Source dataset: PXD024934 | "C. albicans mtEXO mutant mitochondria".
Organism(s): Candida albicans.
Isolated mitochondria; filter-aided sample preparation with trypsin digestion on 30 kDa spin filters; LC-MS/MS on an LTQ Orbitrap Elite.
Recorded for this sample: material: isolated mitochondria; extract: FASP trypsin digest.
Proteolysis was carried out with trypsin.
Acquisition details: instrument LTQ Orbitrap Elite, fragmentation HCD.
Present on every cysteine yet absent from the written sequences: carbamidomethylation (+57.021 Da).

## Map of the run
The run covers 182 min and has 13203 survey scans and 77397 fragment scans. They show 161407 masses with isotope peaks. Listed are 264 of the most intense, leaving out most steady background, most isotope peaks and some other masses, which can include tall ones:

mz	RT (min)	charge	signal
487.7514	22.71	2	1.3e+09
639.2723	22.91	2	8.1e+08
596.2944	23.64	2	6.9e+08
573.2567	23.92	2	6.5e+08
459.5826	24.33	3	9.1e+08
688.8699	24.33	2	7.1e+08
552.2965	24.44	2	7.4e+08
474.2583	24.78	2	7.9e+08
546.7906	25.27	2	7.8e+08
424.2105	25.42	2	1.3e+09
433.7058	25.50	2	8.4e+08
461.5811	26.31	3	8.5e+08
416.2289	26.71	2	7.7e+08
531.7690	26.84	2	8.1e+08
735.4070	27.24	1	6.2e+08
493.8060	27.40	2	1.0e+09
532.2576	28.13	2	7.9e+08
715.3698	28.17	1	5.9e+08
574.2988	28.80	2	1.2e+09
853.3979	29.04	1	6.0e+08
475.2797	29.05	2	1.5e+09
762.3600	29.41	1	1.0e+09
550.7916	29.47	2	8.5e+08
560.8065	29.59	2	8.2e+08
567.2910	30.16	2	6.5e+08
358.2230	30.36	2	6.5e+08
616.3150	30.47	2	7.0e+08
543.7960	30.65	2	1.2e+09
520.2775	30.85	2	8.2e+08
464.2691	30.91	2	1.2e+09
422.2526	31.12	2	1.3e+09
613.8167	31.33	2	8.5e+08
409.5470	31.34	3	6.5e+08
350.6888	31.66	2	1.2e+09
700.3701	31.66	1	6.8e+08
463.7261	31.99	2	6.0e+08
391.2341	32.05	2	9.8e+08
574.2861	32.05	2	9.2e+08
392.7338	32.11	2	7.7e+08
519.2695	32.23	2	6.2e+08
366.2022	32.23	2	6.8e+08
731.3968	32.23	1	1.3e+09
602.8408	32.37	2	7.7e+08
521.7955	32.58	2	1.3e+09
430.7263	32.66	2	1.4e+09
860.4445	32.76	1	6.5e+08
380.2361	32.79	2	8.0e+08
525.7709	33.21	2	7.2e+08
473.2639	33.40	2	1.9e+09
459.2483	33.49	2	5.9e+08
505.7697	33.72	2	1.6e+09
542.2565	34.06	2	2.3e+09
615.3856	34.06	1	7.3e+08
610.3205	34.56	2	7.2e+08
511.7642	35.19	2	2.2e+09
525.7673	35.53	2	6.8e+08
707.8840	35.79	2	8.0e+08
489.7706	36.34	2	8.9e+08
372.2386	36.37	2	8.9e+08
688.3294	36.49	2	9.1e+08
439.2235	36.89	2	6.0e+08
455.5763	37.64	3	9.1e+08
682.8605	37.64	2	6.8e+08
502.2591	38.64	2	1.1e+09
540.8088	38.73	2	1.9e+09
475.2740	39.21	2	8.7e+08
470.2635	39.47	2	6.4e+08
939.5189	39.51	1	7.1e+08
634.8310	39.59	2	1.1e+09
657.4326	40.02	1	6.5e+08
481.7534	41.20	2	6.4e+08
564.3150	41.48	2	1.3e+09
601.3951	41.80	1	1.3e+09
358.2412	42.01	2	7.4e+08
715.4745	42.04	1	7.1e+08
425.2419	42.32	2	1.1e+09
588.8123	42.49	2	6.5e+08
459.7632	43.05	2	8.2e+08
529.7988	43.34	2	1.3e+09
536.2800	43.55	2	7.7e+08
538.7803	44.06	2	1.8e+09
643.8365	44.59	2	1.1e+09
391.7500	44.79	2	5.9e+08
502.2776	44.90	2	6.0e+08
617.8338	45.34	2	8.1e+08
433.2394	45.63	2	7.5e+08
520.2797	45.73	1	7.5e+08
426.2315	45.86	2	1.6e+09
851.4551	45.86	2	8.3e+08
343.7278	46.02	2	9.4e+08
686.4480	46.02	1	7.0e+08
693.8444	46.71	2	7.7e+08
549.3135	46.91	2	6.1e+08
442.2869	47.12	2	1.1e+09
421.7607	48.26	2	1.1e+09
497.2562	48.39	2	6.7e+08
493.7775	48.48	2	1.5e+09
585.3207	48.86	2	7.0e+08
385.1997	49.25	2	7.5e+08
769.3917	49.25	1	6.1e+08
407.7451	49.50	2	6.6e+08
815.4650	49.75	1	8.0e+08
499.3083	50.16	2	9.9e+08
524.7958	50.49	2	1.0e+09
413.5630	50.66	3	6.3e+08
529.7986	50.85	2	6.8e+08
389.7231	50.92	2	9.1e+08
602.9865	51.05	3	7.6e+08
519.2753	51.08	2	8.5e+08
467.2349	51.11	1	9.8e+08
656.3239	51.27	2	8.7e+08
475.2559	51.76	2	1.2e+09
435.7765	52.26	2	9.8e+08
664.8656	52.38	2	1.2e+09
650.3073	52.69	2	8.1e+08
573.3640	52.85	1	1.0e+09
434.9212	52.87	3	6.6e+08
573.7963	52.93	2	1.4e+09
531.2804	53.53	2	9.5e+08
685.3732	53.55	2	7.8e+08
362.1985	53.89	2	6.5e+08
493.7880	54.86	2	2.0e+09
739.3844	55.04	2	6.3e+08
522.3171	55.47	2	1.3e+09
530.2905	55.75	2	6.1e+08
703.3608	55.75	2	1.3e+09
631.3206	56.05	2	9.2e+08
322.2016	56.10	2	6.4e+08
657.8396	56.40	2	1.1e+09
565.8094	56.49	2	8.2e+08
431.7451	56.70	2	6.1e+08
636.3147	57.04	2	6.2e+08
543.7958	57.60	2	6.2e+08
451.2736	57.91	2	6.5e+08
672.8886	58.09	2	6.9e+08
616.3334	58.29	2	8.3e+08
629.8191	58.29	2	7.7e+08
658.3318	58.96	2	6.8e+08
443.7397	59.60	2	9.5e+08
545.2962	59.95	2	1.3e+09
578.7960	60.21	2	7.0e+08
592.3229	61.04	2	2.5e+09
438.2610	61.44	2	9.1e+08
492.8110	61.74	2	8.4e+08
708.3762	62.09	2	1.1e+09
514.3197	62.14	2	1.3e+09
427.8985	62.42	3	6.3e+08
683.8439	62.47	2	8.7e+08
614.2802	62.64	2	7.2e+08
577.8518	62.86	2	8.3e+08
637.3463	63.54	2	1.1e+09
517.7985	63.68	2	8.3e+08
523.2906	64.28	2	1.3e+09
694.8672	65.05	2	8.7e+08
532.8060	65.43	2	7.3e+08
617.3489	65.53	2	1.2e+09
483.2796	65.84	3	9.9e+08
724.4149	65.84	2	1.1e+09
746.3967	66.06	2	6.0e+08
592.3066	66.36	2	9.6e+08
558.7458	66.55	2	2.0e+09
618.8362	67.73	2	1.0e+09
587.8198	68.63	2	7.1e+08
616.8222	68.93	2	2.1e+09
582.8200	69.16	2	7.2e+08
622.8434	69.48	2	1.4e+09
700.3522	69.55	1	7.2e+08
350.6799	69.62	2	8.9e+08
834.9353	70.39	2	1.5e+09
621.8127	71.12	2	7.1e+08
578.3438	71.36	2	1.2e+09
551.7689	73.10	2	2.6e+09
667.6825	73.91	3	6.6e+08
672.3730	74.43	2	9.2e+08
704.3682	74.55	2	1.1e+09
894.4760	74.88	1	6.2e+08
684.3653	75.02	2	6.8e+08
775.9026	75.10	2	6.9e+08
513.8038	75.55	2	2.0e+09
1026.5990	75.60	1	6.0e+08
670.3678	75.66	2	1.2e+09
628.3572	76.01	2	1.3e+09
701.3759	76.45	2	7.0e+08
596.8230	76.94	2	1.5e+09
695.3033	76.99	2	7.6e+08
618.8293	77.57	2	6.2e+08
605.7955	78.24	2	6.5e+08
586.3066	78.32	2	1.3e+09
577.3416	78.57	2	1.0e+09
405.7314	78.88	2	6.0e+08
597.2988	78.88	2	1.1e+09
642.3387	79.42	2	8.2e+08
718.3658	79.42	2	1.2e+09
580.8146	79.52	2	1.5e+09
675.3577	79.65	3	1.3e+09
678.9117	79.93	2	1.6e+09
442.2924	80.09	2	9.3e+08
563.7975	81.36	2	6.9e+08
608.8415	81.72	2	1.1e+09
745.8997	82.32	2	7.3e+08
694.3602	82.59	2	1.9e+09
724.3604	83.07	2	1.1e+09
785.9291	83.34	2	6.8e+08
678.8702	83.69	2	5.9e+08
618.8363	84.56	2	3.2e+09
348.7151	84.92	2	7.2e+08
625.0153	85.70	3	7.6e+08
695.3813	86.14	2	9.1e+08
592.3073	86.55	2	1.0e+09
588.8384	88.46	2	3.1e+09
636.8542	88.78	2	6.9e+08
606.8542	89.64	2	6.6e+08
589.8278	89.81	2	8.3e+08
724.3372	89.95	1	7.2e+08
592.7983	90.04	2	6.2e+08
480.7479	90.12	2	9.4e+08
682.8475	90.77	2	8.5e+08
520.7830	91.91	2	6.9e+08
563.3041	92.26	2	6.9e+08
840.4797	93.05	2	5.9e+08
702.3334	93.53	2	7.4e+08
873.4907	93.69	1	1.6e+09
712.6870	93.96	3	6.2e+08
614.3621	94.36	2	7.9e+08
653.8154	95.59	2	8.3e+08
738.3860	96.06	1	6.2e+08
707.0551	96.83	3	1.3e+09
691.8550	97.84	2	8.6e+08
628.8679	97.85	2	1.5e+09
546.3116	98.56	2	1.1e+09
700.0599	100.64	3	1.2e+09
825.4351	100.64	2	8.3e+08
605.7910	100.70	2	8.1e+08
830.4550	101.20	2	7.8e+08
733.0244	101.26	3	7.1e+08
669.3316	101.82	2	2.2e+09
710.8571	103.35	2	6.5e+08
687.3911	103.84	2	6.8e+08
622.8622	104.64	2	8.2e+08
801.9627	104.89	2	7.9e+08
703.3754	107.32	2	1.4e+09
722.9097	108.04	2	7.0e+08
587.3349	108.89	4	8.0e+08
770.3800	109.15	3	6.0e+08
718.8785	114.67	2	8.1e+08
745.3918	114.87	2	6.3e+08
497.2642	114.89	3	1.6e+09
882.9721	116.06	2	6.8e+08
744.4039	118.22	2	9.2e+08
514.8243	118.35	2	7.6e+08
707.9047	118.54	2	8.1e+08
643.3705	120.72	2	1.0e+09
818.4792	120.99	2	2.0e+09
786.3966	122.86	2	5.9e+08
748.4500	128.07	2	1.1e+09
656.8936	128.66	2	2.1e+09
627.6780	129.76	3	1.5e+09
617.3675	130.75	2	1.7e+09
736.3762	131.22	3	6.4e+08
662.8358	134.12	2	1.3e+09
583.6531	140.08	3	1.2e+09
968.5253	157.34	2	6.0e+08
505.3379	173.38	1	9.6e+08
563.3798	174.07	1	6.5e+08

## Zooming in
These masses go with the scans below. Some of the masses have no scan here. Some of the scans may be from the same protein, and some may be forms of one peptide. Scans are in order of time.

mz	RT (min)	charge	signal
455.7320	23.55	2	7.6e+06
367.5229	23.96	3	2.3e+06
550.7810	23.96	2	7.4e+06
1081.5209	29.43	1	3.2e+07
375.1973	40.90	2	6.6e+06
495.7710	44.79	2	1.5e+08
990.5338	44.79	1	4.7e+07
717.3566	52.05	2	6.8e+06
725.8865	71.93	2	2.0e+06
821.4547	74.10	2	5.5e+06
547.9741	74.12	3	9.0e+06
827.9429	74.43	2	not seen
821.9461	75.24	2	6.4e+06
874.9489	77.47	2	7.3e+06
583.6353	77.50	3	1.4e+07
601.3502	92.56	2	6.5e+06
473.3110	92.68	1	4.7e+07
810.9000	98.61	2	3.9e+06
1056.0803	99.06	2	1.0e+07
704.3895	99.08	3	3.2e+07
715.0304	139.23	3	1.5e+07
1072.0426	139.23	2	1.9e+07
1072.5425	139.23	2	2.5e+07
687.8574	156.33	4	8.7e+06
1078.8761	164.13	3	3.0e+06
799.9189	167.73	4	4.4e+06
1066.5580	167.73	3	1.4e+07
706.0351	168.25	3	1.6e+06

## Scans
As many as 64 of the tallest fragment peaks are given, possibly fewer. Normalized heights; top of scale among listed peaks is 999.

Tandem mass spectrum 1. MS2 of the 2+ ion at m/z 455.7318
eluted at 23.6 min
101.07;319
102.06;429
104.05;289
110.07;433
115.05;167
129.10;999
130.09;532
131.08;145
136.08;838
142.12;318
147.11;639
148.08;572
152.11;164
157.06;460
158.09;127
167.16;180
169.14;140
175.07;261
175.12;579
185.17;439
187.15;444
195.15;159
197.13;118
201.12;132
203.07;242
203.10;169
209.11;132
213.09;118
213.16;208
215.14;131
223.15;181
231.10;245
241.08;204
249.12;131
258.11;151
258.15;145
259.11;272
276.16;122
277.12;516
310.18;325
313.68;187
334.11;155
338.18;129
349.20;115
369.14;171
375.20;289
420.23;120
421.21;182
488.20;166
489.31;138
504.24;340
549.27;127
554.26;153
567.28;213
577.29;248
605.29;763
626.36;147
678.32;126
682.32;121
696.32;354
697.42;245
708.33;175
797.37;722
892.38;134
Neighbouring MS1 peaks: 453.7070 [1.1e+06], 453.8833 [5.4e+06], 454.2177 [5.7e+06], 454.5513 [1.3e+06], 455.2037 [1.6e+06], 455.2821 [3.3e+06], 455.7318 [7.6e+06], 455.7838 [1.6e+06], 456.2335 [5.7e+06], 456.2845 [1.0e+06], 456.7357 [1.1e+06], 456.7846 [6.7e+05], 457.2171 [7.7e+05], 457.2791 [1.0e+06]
Rank 1: LTEEQYK, very strong
Protein: Pentafunctional AROM polypeptide (ARO1, Q5AME2)
Explained peaks: y1 = 147.11 | y2 = 310.18 | y4 = 567.28 | y5 = 696.32 | y6 = 797.37 | b2 = 215.14 | y1-H2O = 129.10 | y1-NH3 = 130.09 | y3-H2O = 420.23 | y3-NH3 = 421.21 | y4-H2O = 549.27 | y5-H2O = 678.32 | b2-H2O = 197.13 | a2 = 187.15 | int. TEEQ = 488.20 | immonium Q = 101.07 | immonium E = 102.06 | immonium Y = 136.08

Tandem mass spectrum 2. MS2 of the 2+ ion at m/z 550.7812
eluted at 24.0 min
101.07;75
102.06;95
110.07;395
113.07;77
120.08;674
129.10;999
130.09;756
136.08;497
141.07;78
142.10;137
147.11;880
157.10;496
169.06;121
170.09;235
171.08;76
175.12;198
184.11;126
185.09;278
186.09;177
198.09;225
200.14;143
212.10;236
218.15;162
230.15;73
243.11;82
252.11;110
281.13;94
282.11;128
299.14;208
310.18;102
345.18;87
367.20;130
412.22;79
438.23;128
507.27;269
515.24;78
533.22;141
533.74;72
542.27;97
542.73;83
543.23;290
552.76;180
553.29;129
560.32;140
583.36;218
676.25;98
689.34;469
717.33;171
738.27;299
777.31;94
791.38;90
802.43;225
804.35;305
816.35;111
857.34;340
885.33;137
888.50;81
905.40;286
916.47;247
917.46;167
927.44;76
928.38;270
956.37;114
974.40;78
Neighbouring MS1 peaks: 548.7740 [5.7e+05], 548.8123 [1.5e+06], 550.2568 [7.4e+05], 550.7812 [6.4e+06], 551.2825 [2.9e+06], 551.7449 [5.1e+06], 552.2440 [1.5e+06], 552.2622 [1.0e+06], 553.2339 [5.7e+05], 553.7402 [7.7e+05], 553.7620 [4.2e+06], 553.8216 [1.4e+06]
Rank 1: SPNLHNAGYK, very strong
Protein: Pentafunctional AROM polypeptide (ARO1, Q5AME2)
Explained peaks: y1 = 147.11 | y2 = 310.18 | y3 = 367.20 | y6 = 689.34 | y6^2 = 345.18 | y7 = 802.43 | y8 = 916.47 | y9^2 = 507.27 | b2 = 185.09 | b3 = 299.14 | b4 = 412.22 | b8 = 791.38 | y1-H2O = 129.10 | y1-NH3 = 130.09 | b3-H2O = 281.13 | b3-NH3 = 282.11 | a2 = 157.10 | p-NH3^2 = 542.27 | int. PN-CO = 184.11 | int. NA = 186.09 | int. PN = 212.10 | int. NAG = 243.11 | int. HN = 252.11 | immonium H = 110.07 | immonium Y = 136.08

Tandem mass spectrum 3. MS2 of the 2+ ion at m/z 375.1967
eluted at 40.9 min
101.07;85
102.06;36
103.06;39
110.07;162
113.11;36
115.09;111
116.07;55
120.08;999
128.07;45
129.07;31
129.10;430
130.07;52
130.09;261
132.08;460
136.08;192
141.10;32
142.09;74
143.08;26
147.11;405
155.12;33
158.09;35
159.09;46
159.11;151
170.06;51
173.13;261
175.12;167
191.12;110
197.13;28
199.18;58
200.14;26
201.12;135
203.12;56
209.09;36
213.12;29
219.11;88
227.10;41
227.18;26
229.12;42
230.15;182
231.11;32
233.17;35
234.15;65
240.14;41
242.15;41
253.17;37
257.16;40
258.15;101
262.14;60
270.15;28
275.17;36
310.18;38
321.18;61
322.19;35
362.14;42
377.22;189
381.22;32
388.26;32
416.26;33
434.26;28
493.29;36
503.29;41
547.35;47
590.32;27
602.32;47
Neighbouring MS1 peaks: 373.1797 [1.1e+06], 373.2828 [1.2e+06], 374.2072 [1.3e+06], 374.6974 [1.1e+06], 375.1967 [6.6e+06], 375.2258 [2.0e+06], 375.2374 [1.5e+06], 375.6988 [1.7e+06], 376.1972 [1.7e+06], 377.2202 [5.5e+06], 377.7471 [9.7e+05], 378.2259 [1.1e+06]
Rank 1: unknown

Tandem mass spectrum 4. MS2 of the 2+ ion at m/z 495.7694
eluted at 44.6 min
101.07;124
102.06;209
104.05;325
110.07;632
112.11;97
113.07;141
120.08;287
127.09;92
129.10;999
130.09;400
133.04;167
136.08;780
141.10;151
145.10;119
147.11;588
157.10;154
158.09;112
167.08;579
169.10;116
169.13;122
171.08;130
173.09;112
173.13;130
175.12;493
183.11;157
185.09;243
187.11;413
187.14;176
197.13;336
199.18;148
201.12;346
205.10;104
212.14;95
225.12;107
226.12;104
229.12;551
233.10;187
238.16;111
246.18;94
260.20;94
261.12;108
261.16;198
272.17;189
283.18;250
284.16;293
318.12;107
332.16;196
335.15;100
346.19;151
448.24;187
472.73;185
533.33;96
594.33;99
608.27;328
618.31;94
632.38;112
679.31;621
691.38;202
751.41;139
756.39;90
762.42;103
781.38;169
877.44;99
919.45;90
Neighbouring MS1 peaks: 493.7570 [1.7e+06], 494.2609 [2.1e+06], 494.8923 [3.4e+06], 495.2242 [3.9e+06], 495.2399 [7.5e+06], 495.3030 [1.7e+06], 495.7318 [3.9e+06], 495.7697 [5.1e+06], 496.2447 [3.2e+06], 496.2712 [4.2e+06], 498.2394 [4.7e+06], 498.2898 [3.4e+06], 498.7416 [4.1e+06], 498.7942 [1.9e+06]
Rank 1: IDAPYAVNK, very strong
Protein: leucine--tRNA ligase (CDC60, A0A1D8PS12)
Explained peaks: y1 = 147.11 | y2 = 261.16 | y5 = 594.33 | y6 = 691.38 | y6^2 = 346.19 | y7 = 762.42 | y8 = 877.44 | b2 = 229.12 | y1-H2O = 129.10 | y1-NH3 = 130.09 | a2 = 201.12 | int. APY = 332.16 | immonium Y = 136.08

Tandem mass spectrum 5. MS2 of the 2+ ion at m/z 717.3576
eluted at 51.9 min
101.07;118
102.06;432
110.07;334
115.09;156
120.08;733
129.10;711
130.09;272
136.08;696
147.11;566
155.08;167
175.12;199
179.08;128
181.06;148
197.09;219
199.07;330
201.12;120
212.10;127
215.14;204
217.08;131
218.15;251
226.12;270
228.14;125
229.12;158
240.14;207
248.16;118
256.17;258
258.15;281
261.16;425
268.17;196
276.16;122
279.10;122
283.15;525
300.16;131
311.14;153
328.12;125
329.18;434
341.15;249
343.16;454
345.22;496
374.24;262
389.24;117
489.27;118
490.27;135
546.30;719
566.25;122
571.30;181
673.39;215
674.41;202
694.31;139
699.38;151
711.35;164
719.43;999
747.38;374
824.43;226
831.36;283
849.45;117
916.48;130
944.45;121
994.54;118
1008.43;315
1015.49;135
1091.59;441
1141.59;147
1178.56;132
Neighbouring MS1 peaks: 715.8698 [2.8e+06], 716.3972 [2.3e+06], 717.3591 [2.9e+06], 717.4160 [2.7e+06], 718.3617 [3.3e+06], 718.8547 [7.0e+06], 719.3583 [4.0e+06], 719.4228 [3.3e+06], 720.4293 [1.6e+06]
Rank 1: AAIYALHQMGCAK, very strong
Protein: Pentafunctional AROM polypeptide (ARO1, Q5AME2)
Explained peaks: y1 = 147.11 | y2 = 218.15 | y5 = 566.25 | y6 = 694.31 | y7 = 831.36 | y8 = 944.45 | y9 = 1015.49 | y10 = 1178.56 | b3 = 256.17 | b5 = 490.27 | y1-H2O = 129.10 | y1-NH3 = 130.09 | y2-NH3 = 201.12 | a2 = 115.09 | immonium Q = 101.07 | immonium H = 110.07 | immonium Y = 136.08

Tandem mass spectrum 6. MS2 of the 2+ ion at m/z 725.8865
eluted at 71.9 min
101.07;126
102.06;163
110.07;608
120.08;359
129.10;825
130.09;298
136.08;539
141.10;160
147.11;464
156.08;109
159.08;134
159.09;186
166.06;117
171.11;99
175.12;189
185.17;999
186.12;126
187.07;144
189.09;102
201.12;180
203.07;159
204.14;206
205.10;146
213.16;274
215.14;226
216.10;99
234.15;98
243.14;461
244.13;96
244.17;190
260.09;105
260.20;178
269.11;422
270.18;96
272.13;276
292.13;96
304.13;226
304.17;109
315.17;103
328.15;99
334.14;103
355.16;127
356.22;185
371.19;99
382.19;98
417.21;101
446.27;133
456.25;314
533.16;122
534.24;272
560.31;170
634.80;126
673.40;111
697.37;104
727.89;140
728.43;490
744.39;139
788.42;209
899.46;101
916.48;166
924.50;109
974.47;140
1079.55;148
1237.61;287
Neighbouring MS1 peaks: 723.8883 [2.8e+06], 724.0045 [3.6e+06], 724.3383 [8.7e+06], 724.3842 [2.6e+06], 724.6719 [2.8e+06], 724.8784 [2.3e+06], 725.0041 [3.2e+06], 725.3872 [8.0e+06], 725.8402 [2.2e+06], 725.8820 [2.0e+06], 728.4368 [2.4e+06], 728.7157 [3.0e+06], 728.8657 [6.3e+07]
Rank 1: VIGTYQDINGELK as its M+1 isotope, very strong
Protein: Pentafunctional AROM polypeptide (ARO1, Q5AME2)
Explained peaks: y1 = 147.11 | y2 = 260.20 | y4 = 446.27 | y5 = 560.31 | y6 = 673.40 | y7 = 788.42 | y8 = 916.48 | y9 = 1079.55 | y11 = 1237.61 | b2 = 213.16 | b3 = 270.18 | y1-H2O = 129.10 | y1-NH3 = 130.09 | y8-NH3 = 899.46 | a2 = 185.17 | immonium Q = 101.07 | immonium E = 102.06 | immonium Y = 136.08

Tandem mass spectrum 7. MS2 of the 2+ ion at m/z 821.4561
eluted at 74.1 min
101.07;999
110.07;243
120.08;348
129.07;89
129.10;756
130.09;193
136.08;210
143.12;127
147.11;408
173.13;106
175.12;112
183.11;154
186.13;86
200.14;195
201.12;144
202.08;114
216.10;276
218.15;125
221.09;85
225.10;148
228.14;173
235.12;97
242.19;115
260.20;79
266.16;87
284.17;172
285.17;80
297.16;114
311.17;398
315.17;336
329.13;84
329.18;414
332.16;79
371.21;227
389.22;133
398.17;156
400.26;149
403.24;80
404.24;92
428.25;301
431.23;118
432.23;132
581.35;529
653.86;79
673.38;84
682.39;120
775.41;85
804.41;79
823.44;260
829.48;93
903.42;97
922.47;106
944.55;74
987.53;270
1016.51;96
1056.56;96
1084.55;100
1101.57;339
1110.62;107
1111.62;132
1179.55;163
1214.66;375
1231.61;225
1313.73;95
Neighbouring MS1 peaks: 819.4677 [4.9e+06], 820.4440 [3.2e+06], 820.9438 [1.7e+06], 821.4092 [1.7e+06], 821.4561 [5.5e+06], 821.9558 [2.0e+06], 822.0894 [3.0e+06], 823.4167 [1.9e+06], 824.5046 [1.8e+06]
Rank 1: LSQVLNGTFTPISHK, very strong
Protein: Pentafunctional AROM polypeptide (ARO1, Q5AME2)
Explained peaks: y1 = 147.11 | y2 = 284.17 | y3 = 371.21 | y5 = 581.35 | y6 = 682.39 | y9 = 987.53 | y10 = 1101.57 | y11 = 1214.66 | y12 = 1313.73 | b2 = 201.12 | b3 = 329.18 | b4 = 428.25 | y1-H2O = 129.10 | y1-NH3 = 130.09 | y10-NH3 = 1084.55 | b2-H2O = 183.11 | b3-H2O = 311.17 | a2 = 173.13 | a4 = 400.26 | int. QV-CO = 200.14 | int. SQ = 216.10 | int. SH = 225.10 | int. QV = 228.14 | int. SQV-H2O = 297.16 | int. SQV = 315.17 | immonium Q = 101.07 | immonium H = 110.07 | immonium F = 120.08

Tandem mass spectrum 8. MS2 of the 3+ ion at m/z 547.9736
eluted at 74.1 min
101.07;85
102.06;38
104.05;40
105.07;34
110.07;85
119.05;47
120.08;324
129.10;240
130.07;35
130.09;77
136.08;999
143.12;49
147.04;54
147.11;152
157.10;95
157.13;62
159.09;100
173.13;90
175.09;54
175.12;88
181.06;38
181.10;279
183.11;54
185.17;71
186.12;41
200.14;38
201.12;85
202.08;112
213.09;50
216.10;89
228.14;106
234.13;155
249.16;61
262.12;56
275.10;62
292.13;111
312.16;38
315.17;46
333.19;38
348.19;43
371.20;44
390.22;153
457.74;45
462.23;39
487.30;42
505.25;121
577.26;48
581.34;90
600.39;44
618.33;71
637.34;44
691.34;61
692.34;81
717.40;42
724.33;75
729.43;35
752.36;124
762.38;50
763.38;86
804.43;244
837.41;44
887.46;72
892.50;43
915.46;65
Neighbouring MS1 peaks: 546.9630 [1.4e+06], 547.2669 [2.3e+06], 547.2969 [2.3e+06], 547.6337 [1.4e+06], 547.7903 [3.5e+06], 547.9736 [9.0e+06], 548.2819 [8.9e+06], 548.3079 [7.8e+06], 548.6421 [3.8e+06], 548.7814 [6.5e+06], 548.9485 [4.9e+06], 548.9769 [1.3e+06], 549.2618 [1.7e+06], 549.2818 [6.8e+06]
Same neutral mass as scan 7, in a different charge state and at about the same time. Recurring here: scan 7's b2, y1, y3 and y5.
Rank 1: LSQVLNGTFTPISHK, strong
Protein: Pentafunctional AROM polypeptide (ARO1, Q5AME2)
Explained peaks: y1 = 147.11 | y3 = 371.20 | y5 = 581.34 | b2 = 201.12 | y1-H2O = 129.10 | y1-NH3 = 130.09 | b2-H2O = 183.11 | b3-NH3 = 312.16 | a2 = 173.13 | immonium Q = 101.07 | immonium H = 110.07 | immonium F = 120.08

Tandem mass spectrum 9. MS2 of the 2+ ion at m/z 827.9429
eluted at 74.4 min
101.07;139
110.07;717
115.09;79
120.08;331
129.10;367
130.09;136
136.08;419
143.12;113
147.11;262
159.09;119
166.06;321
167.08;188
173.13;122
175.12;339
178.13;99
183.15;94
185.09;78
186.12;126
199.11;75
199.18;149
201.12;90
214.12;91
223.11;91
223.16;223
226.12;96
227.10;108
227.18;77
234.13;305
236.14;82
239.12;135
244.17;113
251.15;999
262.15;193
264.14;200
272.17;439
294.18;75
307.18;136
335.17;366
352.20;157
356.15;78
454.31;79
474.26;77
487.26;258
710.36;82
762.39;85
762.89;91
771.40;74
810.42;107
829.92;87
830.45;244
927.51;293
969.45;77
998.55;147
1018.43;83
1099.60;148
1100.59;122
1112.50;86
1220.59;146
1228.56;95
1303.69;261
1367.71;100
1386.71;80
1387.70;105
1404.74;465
Rank 1: LHTGFTAPYEIIHR, very strong
Protein: Pentafunctional AROM polypeptide (ARO1, Q5AME2)
Explained peaks: y1 = 175.12 | y6 = 830.45 | y7 = 927.51 | y8 = 998.55 | y9 = 1099.60 | y11 = 1303.69 | y12 = 1404.74 | y13^2 = 771.40 | b2 = 251.15 | b3 = 352.20 | y12-NH3 = 1387.70 | y13-H2O^2 = 762.39 | y13-NH3^2 = 762.89 | b7-H2O = 710.36 | a2 = 223.16 | int. II-CO = 199.18 | int. II = 227.18 | int. HT = 239.12 | immonium H = 110.07 | immonium F = 120.08 | immonium Y = 136.08

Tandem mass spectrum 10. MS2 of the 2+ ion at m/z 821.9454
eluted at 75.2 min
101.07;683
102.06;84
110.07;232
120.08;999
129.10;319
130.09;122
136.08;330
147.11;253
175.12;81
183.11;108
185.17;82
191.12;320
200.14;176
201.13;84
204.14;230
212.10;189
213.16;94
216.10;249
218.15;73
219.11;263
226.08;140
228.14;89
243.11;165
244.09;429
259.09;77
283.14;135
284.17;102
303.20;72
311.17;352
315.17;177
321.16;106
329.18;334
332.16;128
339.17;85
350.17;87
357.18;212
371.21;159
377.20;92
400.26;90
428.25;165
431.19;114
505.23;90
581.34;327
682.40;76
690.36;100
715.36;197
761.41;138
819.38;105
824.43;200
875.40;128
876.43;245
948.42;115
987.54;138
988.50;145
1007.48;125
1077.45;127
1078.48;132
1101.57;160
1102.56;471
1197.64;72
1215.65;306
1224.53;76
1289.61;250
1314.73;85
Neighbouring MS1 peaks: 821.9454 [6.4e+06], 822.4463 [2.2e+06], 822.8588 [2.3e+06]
Relative to scan 8, this peptide measures about 0.98 Da heavier. Recurring here: that scan's b2, y1, y3 and y5.
Rank 1: LSQVLN[Deamidated]GTFTPISHK, very strong
Protein: Pentafunctional AROM polypeptide (ARO1, Q5AME2)
Explained peaks: y1 = 147.11 | y2 = 284.17 | y3 = 371.21 | y5 = 581.34 | y6 = 682.40 | y9 = 987.54 | y10 = 1102.56 | y11 = 1215.65 | y12 = 1314.73 | b2 = 201.13 | b3 = 329.18 | b4 = 428.25 | y1-H2O = 129.10 | y1-NH3 = 130.09 | y11-H2O = 1197.64 | b2-H2O = 183.11 | b3-H2O = 311.17 | a4 = 400.26 | int. SQV = 315.17 | int. TFT-H2O = 332.16 | int. TFT = 350.17 | immonium Q = 101.07 | immonium H = 110.07 | immonium F = 120.08

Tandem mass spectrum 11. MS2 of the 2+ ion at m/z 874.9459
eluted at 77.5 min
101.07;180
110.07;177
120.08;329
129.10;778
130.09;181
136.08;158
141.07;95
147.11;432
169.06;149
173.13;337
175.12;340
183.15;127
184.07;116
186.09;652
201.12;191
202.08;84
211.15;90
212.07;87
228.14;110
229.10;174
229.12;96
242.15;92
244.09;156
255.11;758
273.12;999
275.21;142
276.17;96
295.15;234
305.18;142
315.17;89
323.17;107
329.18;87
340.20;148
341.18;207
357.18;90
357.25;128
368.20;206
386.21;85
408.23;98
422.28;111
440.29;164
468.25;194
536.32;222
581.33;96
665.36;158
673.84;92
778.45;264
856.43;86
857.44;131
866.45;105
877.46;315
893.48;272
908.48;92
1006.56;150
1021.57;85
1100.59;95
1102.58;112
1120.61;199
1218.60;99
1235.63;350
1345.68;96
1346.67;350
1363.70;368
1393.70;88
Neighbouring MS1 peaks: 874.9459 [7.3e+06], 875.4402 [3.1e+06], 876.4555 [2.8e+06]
Rank 1: ANSIQDNLDLENFKK, very strong
Protein: Pentafunctional AROM polypeptide (ARO1, Q5AME2)
Explained peaks: y1 = 147.11 | y2 = 275.21 | y3 = 422.28 | y4 = 536.32 | y5 = 665.36 | y6 = 778.45 | y7 = 893.48 | y8 = 1006.56 | y9 = 1120.61 | y10 = 1235.63 | y11 = 1363.70 | b2 = 186.09 | b3 = 273.12 | b4 = 386.21 | y1-H2O = 129.10 | y1-NH3 = 130.09 | y10-NH3 = 1218.60 | y11-H2O = 1345.68 | y11-NH3 = 1346.67 | y11-NH3^2 = 673.84 | b2-NH3 = 169.06 | b3-H2O = 255.11 | b4-H2O = 368.20 | int. SI-CO = 173.13 | int. NS-H2O = 184.07 | int. SI = 201.12 | int. NS = 202.08 | int. NL = 228.14 | int. LD = 229.12 | int. IQ = 242.15 | int. QD = 244.09 | int. FK = 276.17 | int. NSI = 315.17 | int. SIQ = 329.18 | int. IQD = 357.18 | immonium Q = 101.07 | immonium F = 120.08

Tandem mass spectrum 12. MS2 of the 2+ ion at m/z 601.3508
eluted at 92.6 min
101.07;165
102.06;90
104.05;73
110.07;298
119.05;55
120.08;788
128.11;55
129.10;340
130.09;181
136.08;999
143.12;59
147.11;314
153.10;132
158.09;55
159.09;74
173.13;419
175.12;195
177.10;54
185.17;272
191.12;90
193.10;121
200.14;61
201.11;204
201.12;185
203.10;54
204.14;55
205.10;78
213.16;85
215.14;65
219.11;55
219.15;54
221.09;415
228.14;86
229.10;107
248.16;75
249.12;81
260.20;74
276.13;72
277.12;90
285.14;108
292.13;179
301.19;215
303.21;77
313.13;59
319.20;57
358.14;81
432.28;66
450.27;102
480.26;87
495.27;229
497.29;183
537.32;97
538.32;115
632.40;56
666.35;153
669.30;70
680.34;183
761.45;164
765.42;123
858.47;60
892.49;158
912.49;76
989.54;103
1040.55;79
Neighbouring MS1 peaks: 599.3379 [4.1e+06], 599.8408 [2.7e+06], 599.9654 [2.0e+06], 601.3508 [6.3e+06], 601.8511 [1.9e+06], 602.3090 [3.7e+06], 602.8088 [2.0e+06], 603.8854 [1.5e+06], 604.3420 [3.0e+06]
Rank 1: VLPMETVLATK, very strong
Protein: leucine--tRNA ligase (CDC60, A0A1D8PS12)
Explained peaks: y1 = 147.11 | y2 = 248.16 | y3 = 319.20 | y4 = 432.28 | y6 = 632.40 | y7 = 761.45 | y8 = 892.49 | y9 = 989.54 | y9^2 = 495.27 | b2 = 213.16 | y1-H2O = 129.10 | y1-NH3 = 130.09 | y3-H2O = 301.19 | a2 = 185.17 | int. PME = 358.14 | immonium E = 102.06 | immonium M = 104.05

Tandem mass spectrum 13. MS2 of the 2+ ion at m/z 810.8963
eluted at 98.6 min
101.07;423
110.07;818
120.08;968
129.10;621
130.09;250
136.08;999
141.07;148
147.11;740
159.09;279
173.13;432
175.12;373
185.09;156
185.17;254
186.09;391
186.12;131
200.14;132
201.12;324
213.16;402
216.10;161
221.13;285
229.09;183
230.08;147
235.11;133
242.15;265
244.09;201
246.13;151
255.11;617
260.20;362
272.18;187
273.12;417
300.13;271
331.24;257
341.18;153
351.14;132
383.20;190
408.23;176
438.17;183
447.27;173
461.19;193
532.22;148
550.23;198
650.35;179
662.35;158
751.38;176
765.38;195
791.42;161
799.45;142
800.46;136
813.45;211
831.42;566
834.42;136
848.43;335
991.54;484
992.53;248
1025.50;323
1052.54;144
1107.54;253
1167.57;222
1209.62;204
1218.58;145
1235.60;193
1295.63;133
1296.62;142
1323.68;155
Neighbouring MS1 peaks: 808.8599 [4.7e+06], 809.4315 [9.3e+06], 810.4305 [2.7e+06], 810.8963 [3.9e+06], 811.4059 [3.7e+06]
Compared with scan 11, the neutral mass is about 128.10 Da lighter. Shared peaks include that scan's b2, b3 and y1. Shifted by that mass: scan 11's y4 to 408.23 (y3 here), y6 to 650.35 (y5 here), y7 to 765.38 (y6 here), y10 to 1107.54 (y9 here), y11 to 1235.60 (y10 here).
Rank 1: ANSIQDNLDLENFK, strong
Protein: Pentafunctional AROM polypeptide (ARO1, Q5AME2)
Explained peaks: y1 = 147.11 | y3 = 408.23 | y5 = 650.35 | y6 = 765.38 | y9 = 1107.54 | y10 = 1235.60 | b2 = 186.09 | b3 = 273.12 | y1-H2O = 129.10 | y1-NH3 = 130.09 | y10-NH3 = 1218.58 | b3-H2O = 255.11 | immonium Q = 101.07 | immonium F = 120.08
Probable second peptide in the scan: VLIQDSTLELNYGR [z=2] - y1 = 175.12 | b2 = 213.16 | y6 = 751.38 | y9 = 1052.54 | y10 = 1167.57 | y11 = 1295.63

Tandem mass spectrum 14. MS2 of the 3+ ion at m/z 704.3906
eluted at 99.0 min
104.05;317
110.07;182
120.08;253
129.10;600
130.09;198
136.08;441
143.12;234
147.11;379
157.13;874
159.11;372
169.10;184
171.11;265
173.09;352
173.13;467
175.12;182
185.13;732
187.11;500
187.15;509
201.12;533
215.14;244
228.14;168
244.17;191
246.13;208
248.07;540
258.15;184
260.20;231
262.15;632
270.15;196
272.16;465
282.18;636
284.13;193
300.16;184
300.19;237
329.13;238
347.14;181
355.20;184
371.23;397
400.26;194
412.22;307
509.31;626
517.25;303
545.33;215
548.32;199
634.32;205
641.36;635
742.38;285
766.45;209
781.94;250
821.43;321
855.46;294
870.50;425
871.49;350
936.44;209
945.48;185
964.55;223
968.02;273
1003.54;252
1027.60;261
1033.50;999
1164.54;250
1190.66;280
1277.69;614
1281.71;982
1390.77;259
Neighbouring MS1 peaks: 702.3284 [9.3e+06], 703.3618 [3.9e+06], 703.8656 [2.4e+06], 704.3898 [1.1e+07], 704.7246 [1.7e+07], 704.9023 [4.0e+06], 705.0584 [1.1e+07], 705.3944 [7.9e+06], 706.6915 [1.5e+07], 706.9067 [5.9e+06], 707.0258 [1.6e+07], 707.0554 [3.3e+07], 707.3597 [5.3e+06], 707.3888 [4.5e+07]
Rank 1: VSLAVSCIPADKPLDGEVLK, strong
Protein: Pentafunctional AROM polypeptide (ARO1, Q5AME2)
Explained peaks: y1 = 147.11 | y2 = 260.20 | y5 = 545.33 | y8 = 870.50 | y12 = 1281.71 | y12^2 = 641.36 | y15^2 = 821.43 | b2 = 187.11 | b3 = 300.19 | b4 = 371.23 | y1-H2O = 129.10 | y1-NH3 = 130.09 | b2-H2O = 169.10 | b3-H2O = 282.18 | a2 = 159.11 | int. AVS = 258.15 | int. SLA = 272.16 | int. PAD = 284.13 | int. VSC-H2O = 329.13 | int. VSC = 347.14

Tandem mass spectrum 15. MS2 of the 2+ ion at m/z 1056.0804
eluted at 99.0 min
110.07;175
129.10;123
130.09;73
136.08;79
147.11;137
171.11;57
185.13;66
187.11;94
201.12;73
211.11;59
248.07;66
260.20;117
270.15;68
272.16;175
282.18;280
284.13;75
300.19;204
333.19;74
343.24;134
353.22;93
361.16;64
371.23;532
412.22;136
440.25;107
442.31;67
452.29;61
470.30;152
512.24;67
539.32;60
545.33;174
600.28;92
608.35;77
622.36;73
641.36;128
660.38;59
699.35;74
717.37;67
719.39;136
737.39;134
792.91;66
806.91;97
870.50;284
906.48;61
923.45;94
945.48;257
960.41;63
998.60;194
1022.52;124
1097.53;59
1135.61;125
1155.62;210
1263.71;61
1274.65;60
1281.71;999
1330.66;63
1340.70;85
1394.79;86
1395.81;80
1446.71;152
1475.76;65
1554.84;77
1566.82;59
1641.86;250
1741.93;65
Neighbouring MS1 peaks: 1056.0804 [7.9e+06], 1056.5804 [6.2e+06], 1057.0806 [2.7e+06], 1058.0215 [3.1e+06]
The same neutral mass as scan 14, at another charge and at about the same time. Recurring here: that scan's b3, b4, y1, y2, y5, y8, y12 and y12^2.
Rank 1: VSLAVSCIPADKPLDGEVLK, very strong
Protein: Pentafunctional AROM polypeptide (ARO1, Q5AME2)
Explained peaks: y1 = 147.11 | y2 = 260.20 | y5 = 545.33 | y8 = 870.50 | y9 = 998.60 | y12 = 1281.71 | y12^2 = 641.36 | y13 = 1394.79 | y14 = 1554.84 | y15 = 1641.86 | y17^2 = 906.48 | b2 = 187.11 | b3 = 300.19 | b4 = 371.23 | b5 = 470.30 | b7 = 717.37 | b15 = 1566.82 | y1-H2O = 129.10 | y1-NH3 = 130.09 | y12-H2O = 1263.71 | b3-H2O = 282.18 | b4-H2O = 353.22 | b5-H2O = 452.29 | b6-H2O = 539.32 | b7-H2O = 699.35 | a4 = 343.24 | a5 = 442.31 | int. AV = 171.11 | int. LA = 185.13 | int. SL = 201.12 | int. SC = 248.07 | int. SLA = 272.16 | int. PAD = 284.13 | int. SCI = 361.16 | int. PADK = 412.22 | int. PLDGE = 512.24 | int. PADKPL = 622.36

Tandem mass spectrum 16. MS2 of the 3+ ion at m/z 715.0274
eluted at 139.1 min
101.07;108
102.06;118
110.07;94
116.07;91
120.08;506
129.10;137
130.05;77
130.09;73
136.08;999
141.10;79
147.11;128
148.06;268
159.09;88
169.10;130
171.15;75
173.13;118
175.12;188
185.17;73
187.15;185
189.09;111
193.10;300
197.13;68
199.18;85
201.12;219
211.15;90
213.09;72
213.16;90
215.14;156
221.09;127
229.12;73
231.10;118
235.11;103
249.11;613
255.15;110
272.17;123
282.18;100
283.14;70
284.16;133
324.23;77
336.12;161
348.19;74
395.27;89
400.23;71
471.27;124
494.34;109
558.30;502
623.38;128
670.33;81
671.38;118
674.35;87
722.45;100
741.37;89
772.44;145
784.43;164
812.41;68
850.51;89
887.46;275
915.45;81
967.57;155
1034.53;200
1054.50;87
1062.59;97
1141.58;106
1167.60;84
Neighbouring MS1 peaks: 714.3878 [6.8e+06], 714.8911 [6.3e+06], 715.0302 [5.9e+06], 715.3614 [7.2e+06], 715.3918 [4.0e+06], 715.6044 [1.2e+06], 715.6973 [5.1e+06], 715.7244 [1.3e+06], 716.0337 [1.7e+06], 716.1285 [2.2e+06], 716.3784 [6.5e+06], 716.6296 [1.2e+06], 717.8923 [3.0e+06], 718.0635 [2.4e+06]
Rank 1: STLTTTINNYFDTISAQPR, strong
Protein: Dolichyl-diphosphooligosaccharide--protein glycosyltransferase subunit OST2 (CAALFM_C210200WA, A0A1D8PIN6)
Explained peaks: y1 = 175.12 | y2 = 272.17 | y3 = 400.23 | y4 = 471.27 | y5 = 558.30 | y6 = 671.38 | y7 = 772.44 | y8 = 887.46 | y9 = 1034.53 | b2 = 189.09 | y2-NH3 = 255.15 | b3-H2O = 284.16 | immonium Q = 101.07 | immonium F = 120.08 | immonium Y = 136.08
Probable second peptide in the scan: APLLVEVQETVTE [z=2] - y1 = 148.06 | b2 = 169.10 | y2 = 249.11 | b3 = 282.18 | b4 = 395.27 | b5 = 494.34 | b6 = 623.38 | b7 = 722.45 | b8 = 850.51

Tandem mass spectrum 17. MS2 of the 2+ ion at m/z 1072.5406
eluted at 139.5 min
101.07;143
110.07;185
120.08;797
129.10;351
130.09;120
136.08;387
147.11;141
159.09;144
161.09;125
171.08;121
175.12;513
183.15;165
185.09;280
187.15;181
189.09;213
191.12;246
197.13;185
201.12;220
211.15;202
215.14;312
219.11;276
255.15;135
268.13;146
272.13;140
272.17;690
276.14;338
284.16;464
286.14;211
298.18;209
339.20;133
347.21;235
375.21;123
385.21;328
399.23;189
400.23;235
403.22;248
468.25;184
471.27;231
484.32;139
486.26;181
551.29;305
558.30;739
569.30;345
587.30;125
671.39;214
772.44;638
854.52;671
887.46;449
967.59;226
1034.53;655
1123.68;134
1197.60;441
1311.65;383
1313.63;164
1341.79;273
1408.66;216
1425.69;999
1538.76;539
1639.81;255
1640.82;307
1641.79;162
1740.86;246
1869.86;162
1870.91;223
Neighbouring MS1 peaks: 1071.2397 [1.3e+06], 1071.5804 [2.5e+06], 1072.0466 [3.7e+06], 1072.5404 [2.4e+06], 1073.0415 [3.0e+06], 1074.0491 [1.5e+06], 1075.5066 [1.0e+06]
Rank 1: STLTTTINNYFDTISAQPR as its M+1 isotope, very strong
Protein: Dolichyl-diphosphooligosaccharide--protein glycosyltransferase subunit OST2 (CAALFM_C210200WA, A0A1D8PIN6)
Explained peaks: y1 = 175.12 | y2 = 272.17 | y3 = 400.23 | y4 = 471.27 | y5 = 558.30 | y6 = 671.39 | y7 = 772.44 | y8 = 887.46 | y9 = 1034.53 | y10 = 1197.60 | y11 = 1311.65 | y12 = 1425.69 | y13 = 1538.76 | y14 = 1639.81 | y15 = 1740.86 | b2 = 189.09 | b4 = 403.22 | y2-NH3 = 255.15 | y12-NH3 = 1408.66 | b2-H2O = 171.08 | b3-H2O = 284.16 | b4-H2O = 385.21 | b5-H2O = 486.26 | b6-H2O = 587.30 | a2 = 161.09 | int. TL-CO = 187.15 | int. TL-H2O = 197.13 | int. IS = 201.12 | int. TL = 215.14 | immonium Q = 101.07 | immonium F = 120.08 | immonium Y = 136.08 | y14 iso1 = 1640.82

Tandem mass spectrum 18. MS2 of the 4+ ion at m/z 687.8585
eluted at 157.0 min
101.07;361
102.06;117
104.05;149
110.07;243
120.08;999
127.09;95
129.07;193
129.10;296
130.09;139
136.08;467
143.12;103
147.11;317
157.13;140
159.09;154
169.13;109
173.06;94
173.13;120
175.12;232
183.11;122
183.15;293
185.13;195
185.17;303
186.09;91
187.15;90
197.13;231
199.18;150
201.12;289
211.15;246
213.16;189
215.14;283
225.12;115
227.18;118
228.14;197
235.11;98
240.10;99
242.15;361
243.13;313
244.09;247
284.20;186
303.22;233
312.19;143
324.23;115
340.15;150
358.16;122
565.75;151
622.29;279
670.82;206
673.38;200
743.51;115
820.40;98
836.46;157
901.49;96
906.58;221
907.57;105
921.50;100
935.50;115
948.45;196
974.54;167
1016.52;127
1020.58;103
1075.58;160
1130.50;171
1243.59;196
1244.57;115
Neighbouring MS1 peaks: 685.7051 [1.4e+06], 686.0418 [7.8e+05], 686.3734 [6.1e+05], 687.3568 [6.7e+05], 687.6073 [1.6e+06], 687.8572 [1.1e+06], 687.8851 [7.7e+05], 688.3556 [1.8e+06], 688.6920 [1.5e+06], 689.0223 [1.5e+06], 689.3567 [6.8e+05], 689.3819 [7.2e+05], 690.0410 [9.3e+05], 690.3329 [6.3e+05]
Rank 1: no reliable match

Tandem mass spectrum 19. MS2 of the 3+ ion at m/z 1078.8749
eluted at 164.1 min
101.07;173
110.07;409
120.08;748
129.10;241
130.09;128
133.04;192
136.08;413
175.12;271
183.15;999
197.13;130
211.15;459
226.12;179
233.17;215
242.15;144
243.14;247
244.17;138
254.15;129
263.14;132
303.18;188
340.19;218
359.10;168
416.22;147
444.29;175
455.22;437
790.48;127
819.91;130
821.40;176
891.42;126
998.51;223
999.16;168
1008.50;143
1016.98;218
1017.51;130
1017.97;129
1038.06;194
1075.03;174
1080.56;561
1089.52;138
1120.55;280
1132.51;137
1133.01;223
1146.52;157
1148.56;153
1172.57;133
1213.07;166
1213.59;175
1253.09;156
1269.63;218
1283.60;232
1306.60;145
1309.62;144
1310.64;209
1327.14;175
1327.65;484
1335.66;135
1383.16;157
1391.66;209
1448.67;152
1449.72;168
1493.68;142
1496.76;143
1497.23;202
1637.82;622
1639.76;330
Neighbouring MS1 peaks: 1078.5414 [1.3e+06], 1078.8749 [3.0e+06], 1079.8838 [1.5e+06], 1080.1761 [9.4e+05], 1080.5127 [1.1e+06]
Rank 1: not identified

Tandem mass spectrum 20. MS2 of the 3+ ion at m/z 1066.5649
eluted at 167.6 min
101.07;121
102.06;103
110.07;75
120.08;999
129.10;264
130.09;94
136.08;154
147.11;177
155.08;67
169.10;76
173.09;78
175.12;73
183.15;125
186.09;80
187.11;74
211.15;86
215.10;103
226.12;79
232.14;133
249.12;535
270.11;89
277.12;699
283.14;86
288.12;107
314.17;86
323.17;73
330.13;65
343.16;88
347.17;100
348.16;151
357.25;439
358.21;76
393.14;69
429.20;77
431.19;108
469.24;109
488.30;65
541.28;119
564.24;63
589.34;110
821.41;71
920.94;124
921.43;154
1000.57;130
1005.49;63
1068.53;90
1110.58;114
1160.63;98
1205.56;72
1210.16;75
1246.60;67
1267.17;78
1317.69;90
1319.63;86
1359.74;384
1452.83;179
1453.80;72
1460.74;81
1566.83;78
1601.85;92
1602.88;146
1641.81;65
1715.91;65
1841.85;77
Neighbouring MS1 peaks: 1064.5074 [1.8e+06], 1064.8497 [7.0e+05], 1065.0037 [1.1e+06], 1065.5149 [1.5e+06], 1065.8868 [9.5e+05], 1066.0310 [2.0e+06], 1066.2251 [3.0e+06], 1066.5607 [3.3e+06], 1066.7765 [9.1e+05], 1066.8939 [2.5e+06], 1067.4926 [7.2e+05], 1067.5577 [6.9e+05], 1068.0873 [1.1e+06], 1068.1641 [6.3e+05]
Rank 1: FEATDVDVVYDNLIN[Deamidated]KPDFGGLAITMPLK as its M+1 isotope, moderate / FEATDVDVVYDNLINKPDFGGLAITMPLK as its M+2 isotope, very weak / FEATDVDVVYDN[Deamidated]LINKPDFGGLAITMPLK as its M+1 isotope, very weak
Either deamidation, or the instrument picked a heavier isotope.
Protein: Pentafunctional AROM polypeptide (ARO1, Q5AME2)
Explained peaks (first sequence): y1 = 147.11 | y3 = 357.25 | y4 = 488.30 | y5 = 589.34 | y13 = 1359.74 | y15 = 1602.88 | y21^2 = 1160.63 | y22^2 = 1210.16 | b2 = 277.12 | b3 = 348.16 | b5 = 564.24 | y1-H2O = 129.10 | y1-NH3 = 130.09 | a2 = 249.12 | int. AT-H2O = 155.08 | int. AT = 173.09 | int. PL-CO = 183.15 | int. DV-CO = 187.11 | int. PL = 211.15 | int. DV = 215.10 | int. ATD-H2O = 270.11 | int. ATD = 288.12 | int. VDV = 314.17 | int. DVD = 330.13 | int. DNL = 343.16 | int. YDN = 393.14 | int. DVDV = 429.20 | immonium E = 102.06 | immonium F = 120.08 | immonium Y = 136.08

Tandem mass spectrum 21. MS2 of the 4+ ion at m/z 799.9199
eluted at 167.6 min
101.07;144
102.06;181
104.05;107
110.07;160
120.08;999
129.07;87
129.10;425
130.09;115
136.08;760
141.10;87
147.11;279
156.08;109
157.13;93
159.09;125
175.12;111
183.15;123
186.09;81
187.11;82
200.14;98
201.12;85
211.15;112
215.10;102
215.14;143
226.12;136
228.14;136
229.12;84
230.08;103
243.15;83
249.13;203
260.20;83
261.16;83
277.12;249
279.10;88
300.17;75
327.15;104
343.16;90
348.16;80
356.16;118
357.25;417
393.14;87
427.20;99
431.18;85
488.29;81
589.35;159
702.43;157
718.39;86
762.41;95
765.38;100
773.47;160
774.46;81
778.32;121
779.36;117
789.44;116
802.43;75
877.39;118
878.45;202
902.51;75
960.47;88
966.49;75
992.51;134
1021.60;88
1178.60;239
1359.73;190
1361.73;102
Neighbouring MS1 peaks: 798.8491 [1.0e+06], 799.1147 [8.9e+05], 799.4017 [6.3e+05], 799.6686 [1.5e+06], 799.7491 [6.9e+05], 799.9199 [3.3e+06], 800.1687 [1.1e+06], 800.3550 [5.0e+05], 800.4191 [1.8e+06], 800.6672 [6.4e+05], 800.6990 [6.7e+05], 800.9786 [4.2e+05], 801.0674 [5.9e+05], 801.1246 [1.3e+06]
Rank 1: FEATDVDVVYDNLINKPDFGGLAITMPLK as its M+1 isotope, strong
Protein: Pentafunctional AROM polypeptide (ARO1, Q5AME2)
Explained peaks: y1 = 147.11 | y2 = 260.20 | y3 = 357.25 | y4 = 488.29 | y5 = 589.35 | y6 = 702.43 | y7 = 773.47 | y13 = 1359.73 | b2 = 277.12 | b3 = 348.16 | b7 = 778.32 | b8 = 877.39 | y1-H2O = 129.10 | y1-NH3 = 130.09 | a2 = 249.13 | int. PL-CO = 183.15 | int. DV-CO = 187.11 | int. NL-CO = 200.14 | int. PL = 211.15 | int. DV = 215.10 | int. IT = 215.14 | int. NL = 228.14 | int. DN = 230.08 | int. NK = 243.15 | int. YD = 279.10 | int. DNL = 343.16 | int. YDN = 393.14 | immonium E = 102.06 | immonium M = 104.05 | immonium F = 120.08 | immonium Y = 136.08

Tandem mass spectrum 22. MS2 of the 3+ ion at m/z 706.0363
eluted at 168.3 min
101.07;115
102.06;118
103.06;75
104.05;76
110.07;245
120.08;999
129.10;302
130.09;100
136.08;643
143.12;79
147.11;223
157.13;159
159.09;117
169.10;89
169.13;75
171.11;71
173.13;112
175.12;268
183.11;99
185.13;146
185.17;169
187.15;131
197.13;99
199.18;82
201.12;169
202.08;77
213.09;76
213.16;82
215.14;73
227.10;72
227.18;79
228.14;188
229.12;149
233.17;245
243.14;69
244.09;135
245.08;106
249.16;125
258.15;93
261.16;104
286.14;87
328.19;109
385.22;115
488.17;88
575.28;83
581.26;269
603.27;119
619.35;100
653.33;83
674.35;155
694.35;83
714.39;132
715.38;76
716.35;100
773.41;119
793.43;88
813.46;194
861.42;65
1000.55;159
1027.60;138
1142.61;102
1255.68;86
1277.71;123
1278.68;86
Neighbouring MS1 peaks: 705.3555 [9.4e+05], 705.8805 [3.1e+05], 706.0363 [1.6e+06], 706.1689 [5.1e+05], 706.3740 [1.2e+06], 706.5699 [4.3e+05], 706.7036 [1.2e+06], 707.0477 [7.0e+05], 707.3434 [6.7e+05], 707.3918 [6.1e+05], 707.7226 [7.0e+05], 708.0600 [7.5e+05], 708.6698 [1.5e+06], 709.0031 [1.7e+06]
Rank 1: FLNEDEIIDTIVSEIHTK, strong
Protein: Mismatch repair ATPase (MLH1, Q59SL0)
Explained peaks: y1 = 147.11 | y3 = 385.22 | y6 = 714.39 | y7 = 813.46 | y9 = 1027.60 | y10 = 1142.61 | y11 = 1255.68 | b2 = 261.16 | b7 = 861.42 | y1-H2O = 129.10 | y1-NH3 = 130.09 | y11-H2O^2 = 619.35 | a2 = 233.17 | int. NEDE = 488.17 | immonium E = 102.06 | immonium H = 110.07 | immonium F = 120.08

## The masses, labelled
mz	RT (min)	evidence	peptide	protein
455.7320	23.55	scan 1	LTEEQYK	ARO1
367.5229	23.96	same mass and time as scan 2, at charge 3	SPNLHNAGYK	ARO1
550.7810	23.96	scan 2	SPNLHNAGYK	ARO1
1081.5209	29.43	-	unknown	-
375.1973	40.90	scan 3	unknown	-
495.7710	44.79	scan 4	IDAPYAVNK	CDC60
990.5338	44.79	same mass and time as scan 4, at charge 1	IDAPYAVNK	CDC60
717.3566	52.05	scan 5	AAIYALHQMGCAK	ARO1
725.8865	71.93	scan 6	VIGTYQDINGELK as its M+1 isotope	ARO1
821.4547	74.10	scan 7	LSQVLNGTFTPISHK	ARO1
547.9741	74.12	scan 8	LSQVLNGTFTPISHK	ARO1
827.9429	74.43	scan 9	LHTGFTAPYEIIHR	ARO1
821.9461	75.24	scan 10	LSQVLN[Deamidated]GTFTPISHK	ARO1
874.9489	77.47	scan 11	ANSIQDNLDLENFKK	ARO1
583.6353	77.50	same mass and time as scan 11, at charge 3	ANSIQDNLDLENFKK	ARO1
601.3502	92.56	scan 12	VLPMETVLATK	CDC60
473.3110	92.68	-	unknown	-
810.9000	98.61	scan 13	ANSIQDNLDLENFK	ARO1
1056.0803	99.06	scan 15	VSLAVSCIPADKPLDGEVLK	ARO1
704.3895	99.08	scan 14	VSLAVSCIPADKPLDGEVLK	ARO1
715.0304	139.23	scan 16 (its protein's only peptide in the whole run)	STLTTTINNYFDTISAQPR	Dolichyl-diphosphooligosaccharide--protein glycosyltransferase subunit OST2 (A0A1D8PIN6) (rests on one peptide)
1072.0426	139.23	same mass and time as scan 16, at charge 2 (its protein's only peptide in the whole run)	STLTTTINNYFDTISAQPR	Dolichyl-diphosphooligosaccharide--protein glycosyltransferase subunit OST2 (A0A1D8PIN6) (rests on one peptide)
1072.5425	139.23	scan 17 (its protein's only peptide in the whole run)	STLTTTINNYFDTISAQPR as its M+1 isotope	Dolichyl-diphosphooligosaccharide--protein glycosyltransferase subunit OST2 (A0A1D8PIN6) (rests on one peptide)
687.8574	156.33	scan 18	unknown	-
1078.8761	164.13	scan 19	unknown	-
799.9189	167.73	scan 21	FEATDVDVVYDNLINKPDFGGLAITMPLK as its M+1 isotope	ARO1
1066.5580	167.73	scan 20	FEATDVDVVYDNLIN[Deamidated]KPDFGGLAITMPLK as its M+1 isotope (uncertain)	ARO1
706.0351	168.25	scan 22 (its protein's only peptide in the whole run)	FLNEDEIIDTIVSEIHTK	MLH1 (rests on one peptide)

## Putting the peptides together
- Scans 1, 2, 5, 6, 7, 8, 9, 10, 11, 13, 14, 15, 20 and 21: 10 peptides of Pentafunctional AROM polypeptide (ARO1, Q5AME2). These scans cover residues 1160-1172, 1199-1213, 1231-1245, 1286-1295, 1306-1334, 1402-1414, 1453-1472, 1507-1513 and 1533-1546 of its 1551 residues.
- Scans 4 and 12: 2 peptides of leucine--tRNA ligase (CDC60, A0A1D8PS12). These scans cover residues 385-393 and 397-407 of its 1097 residues.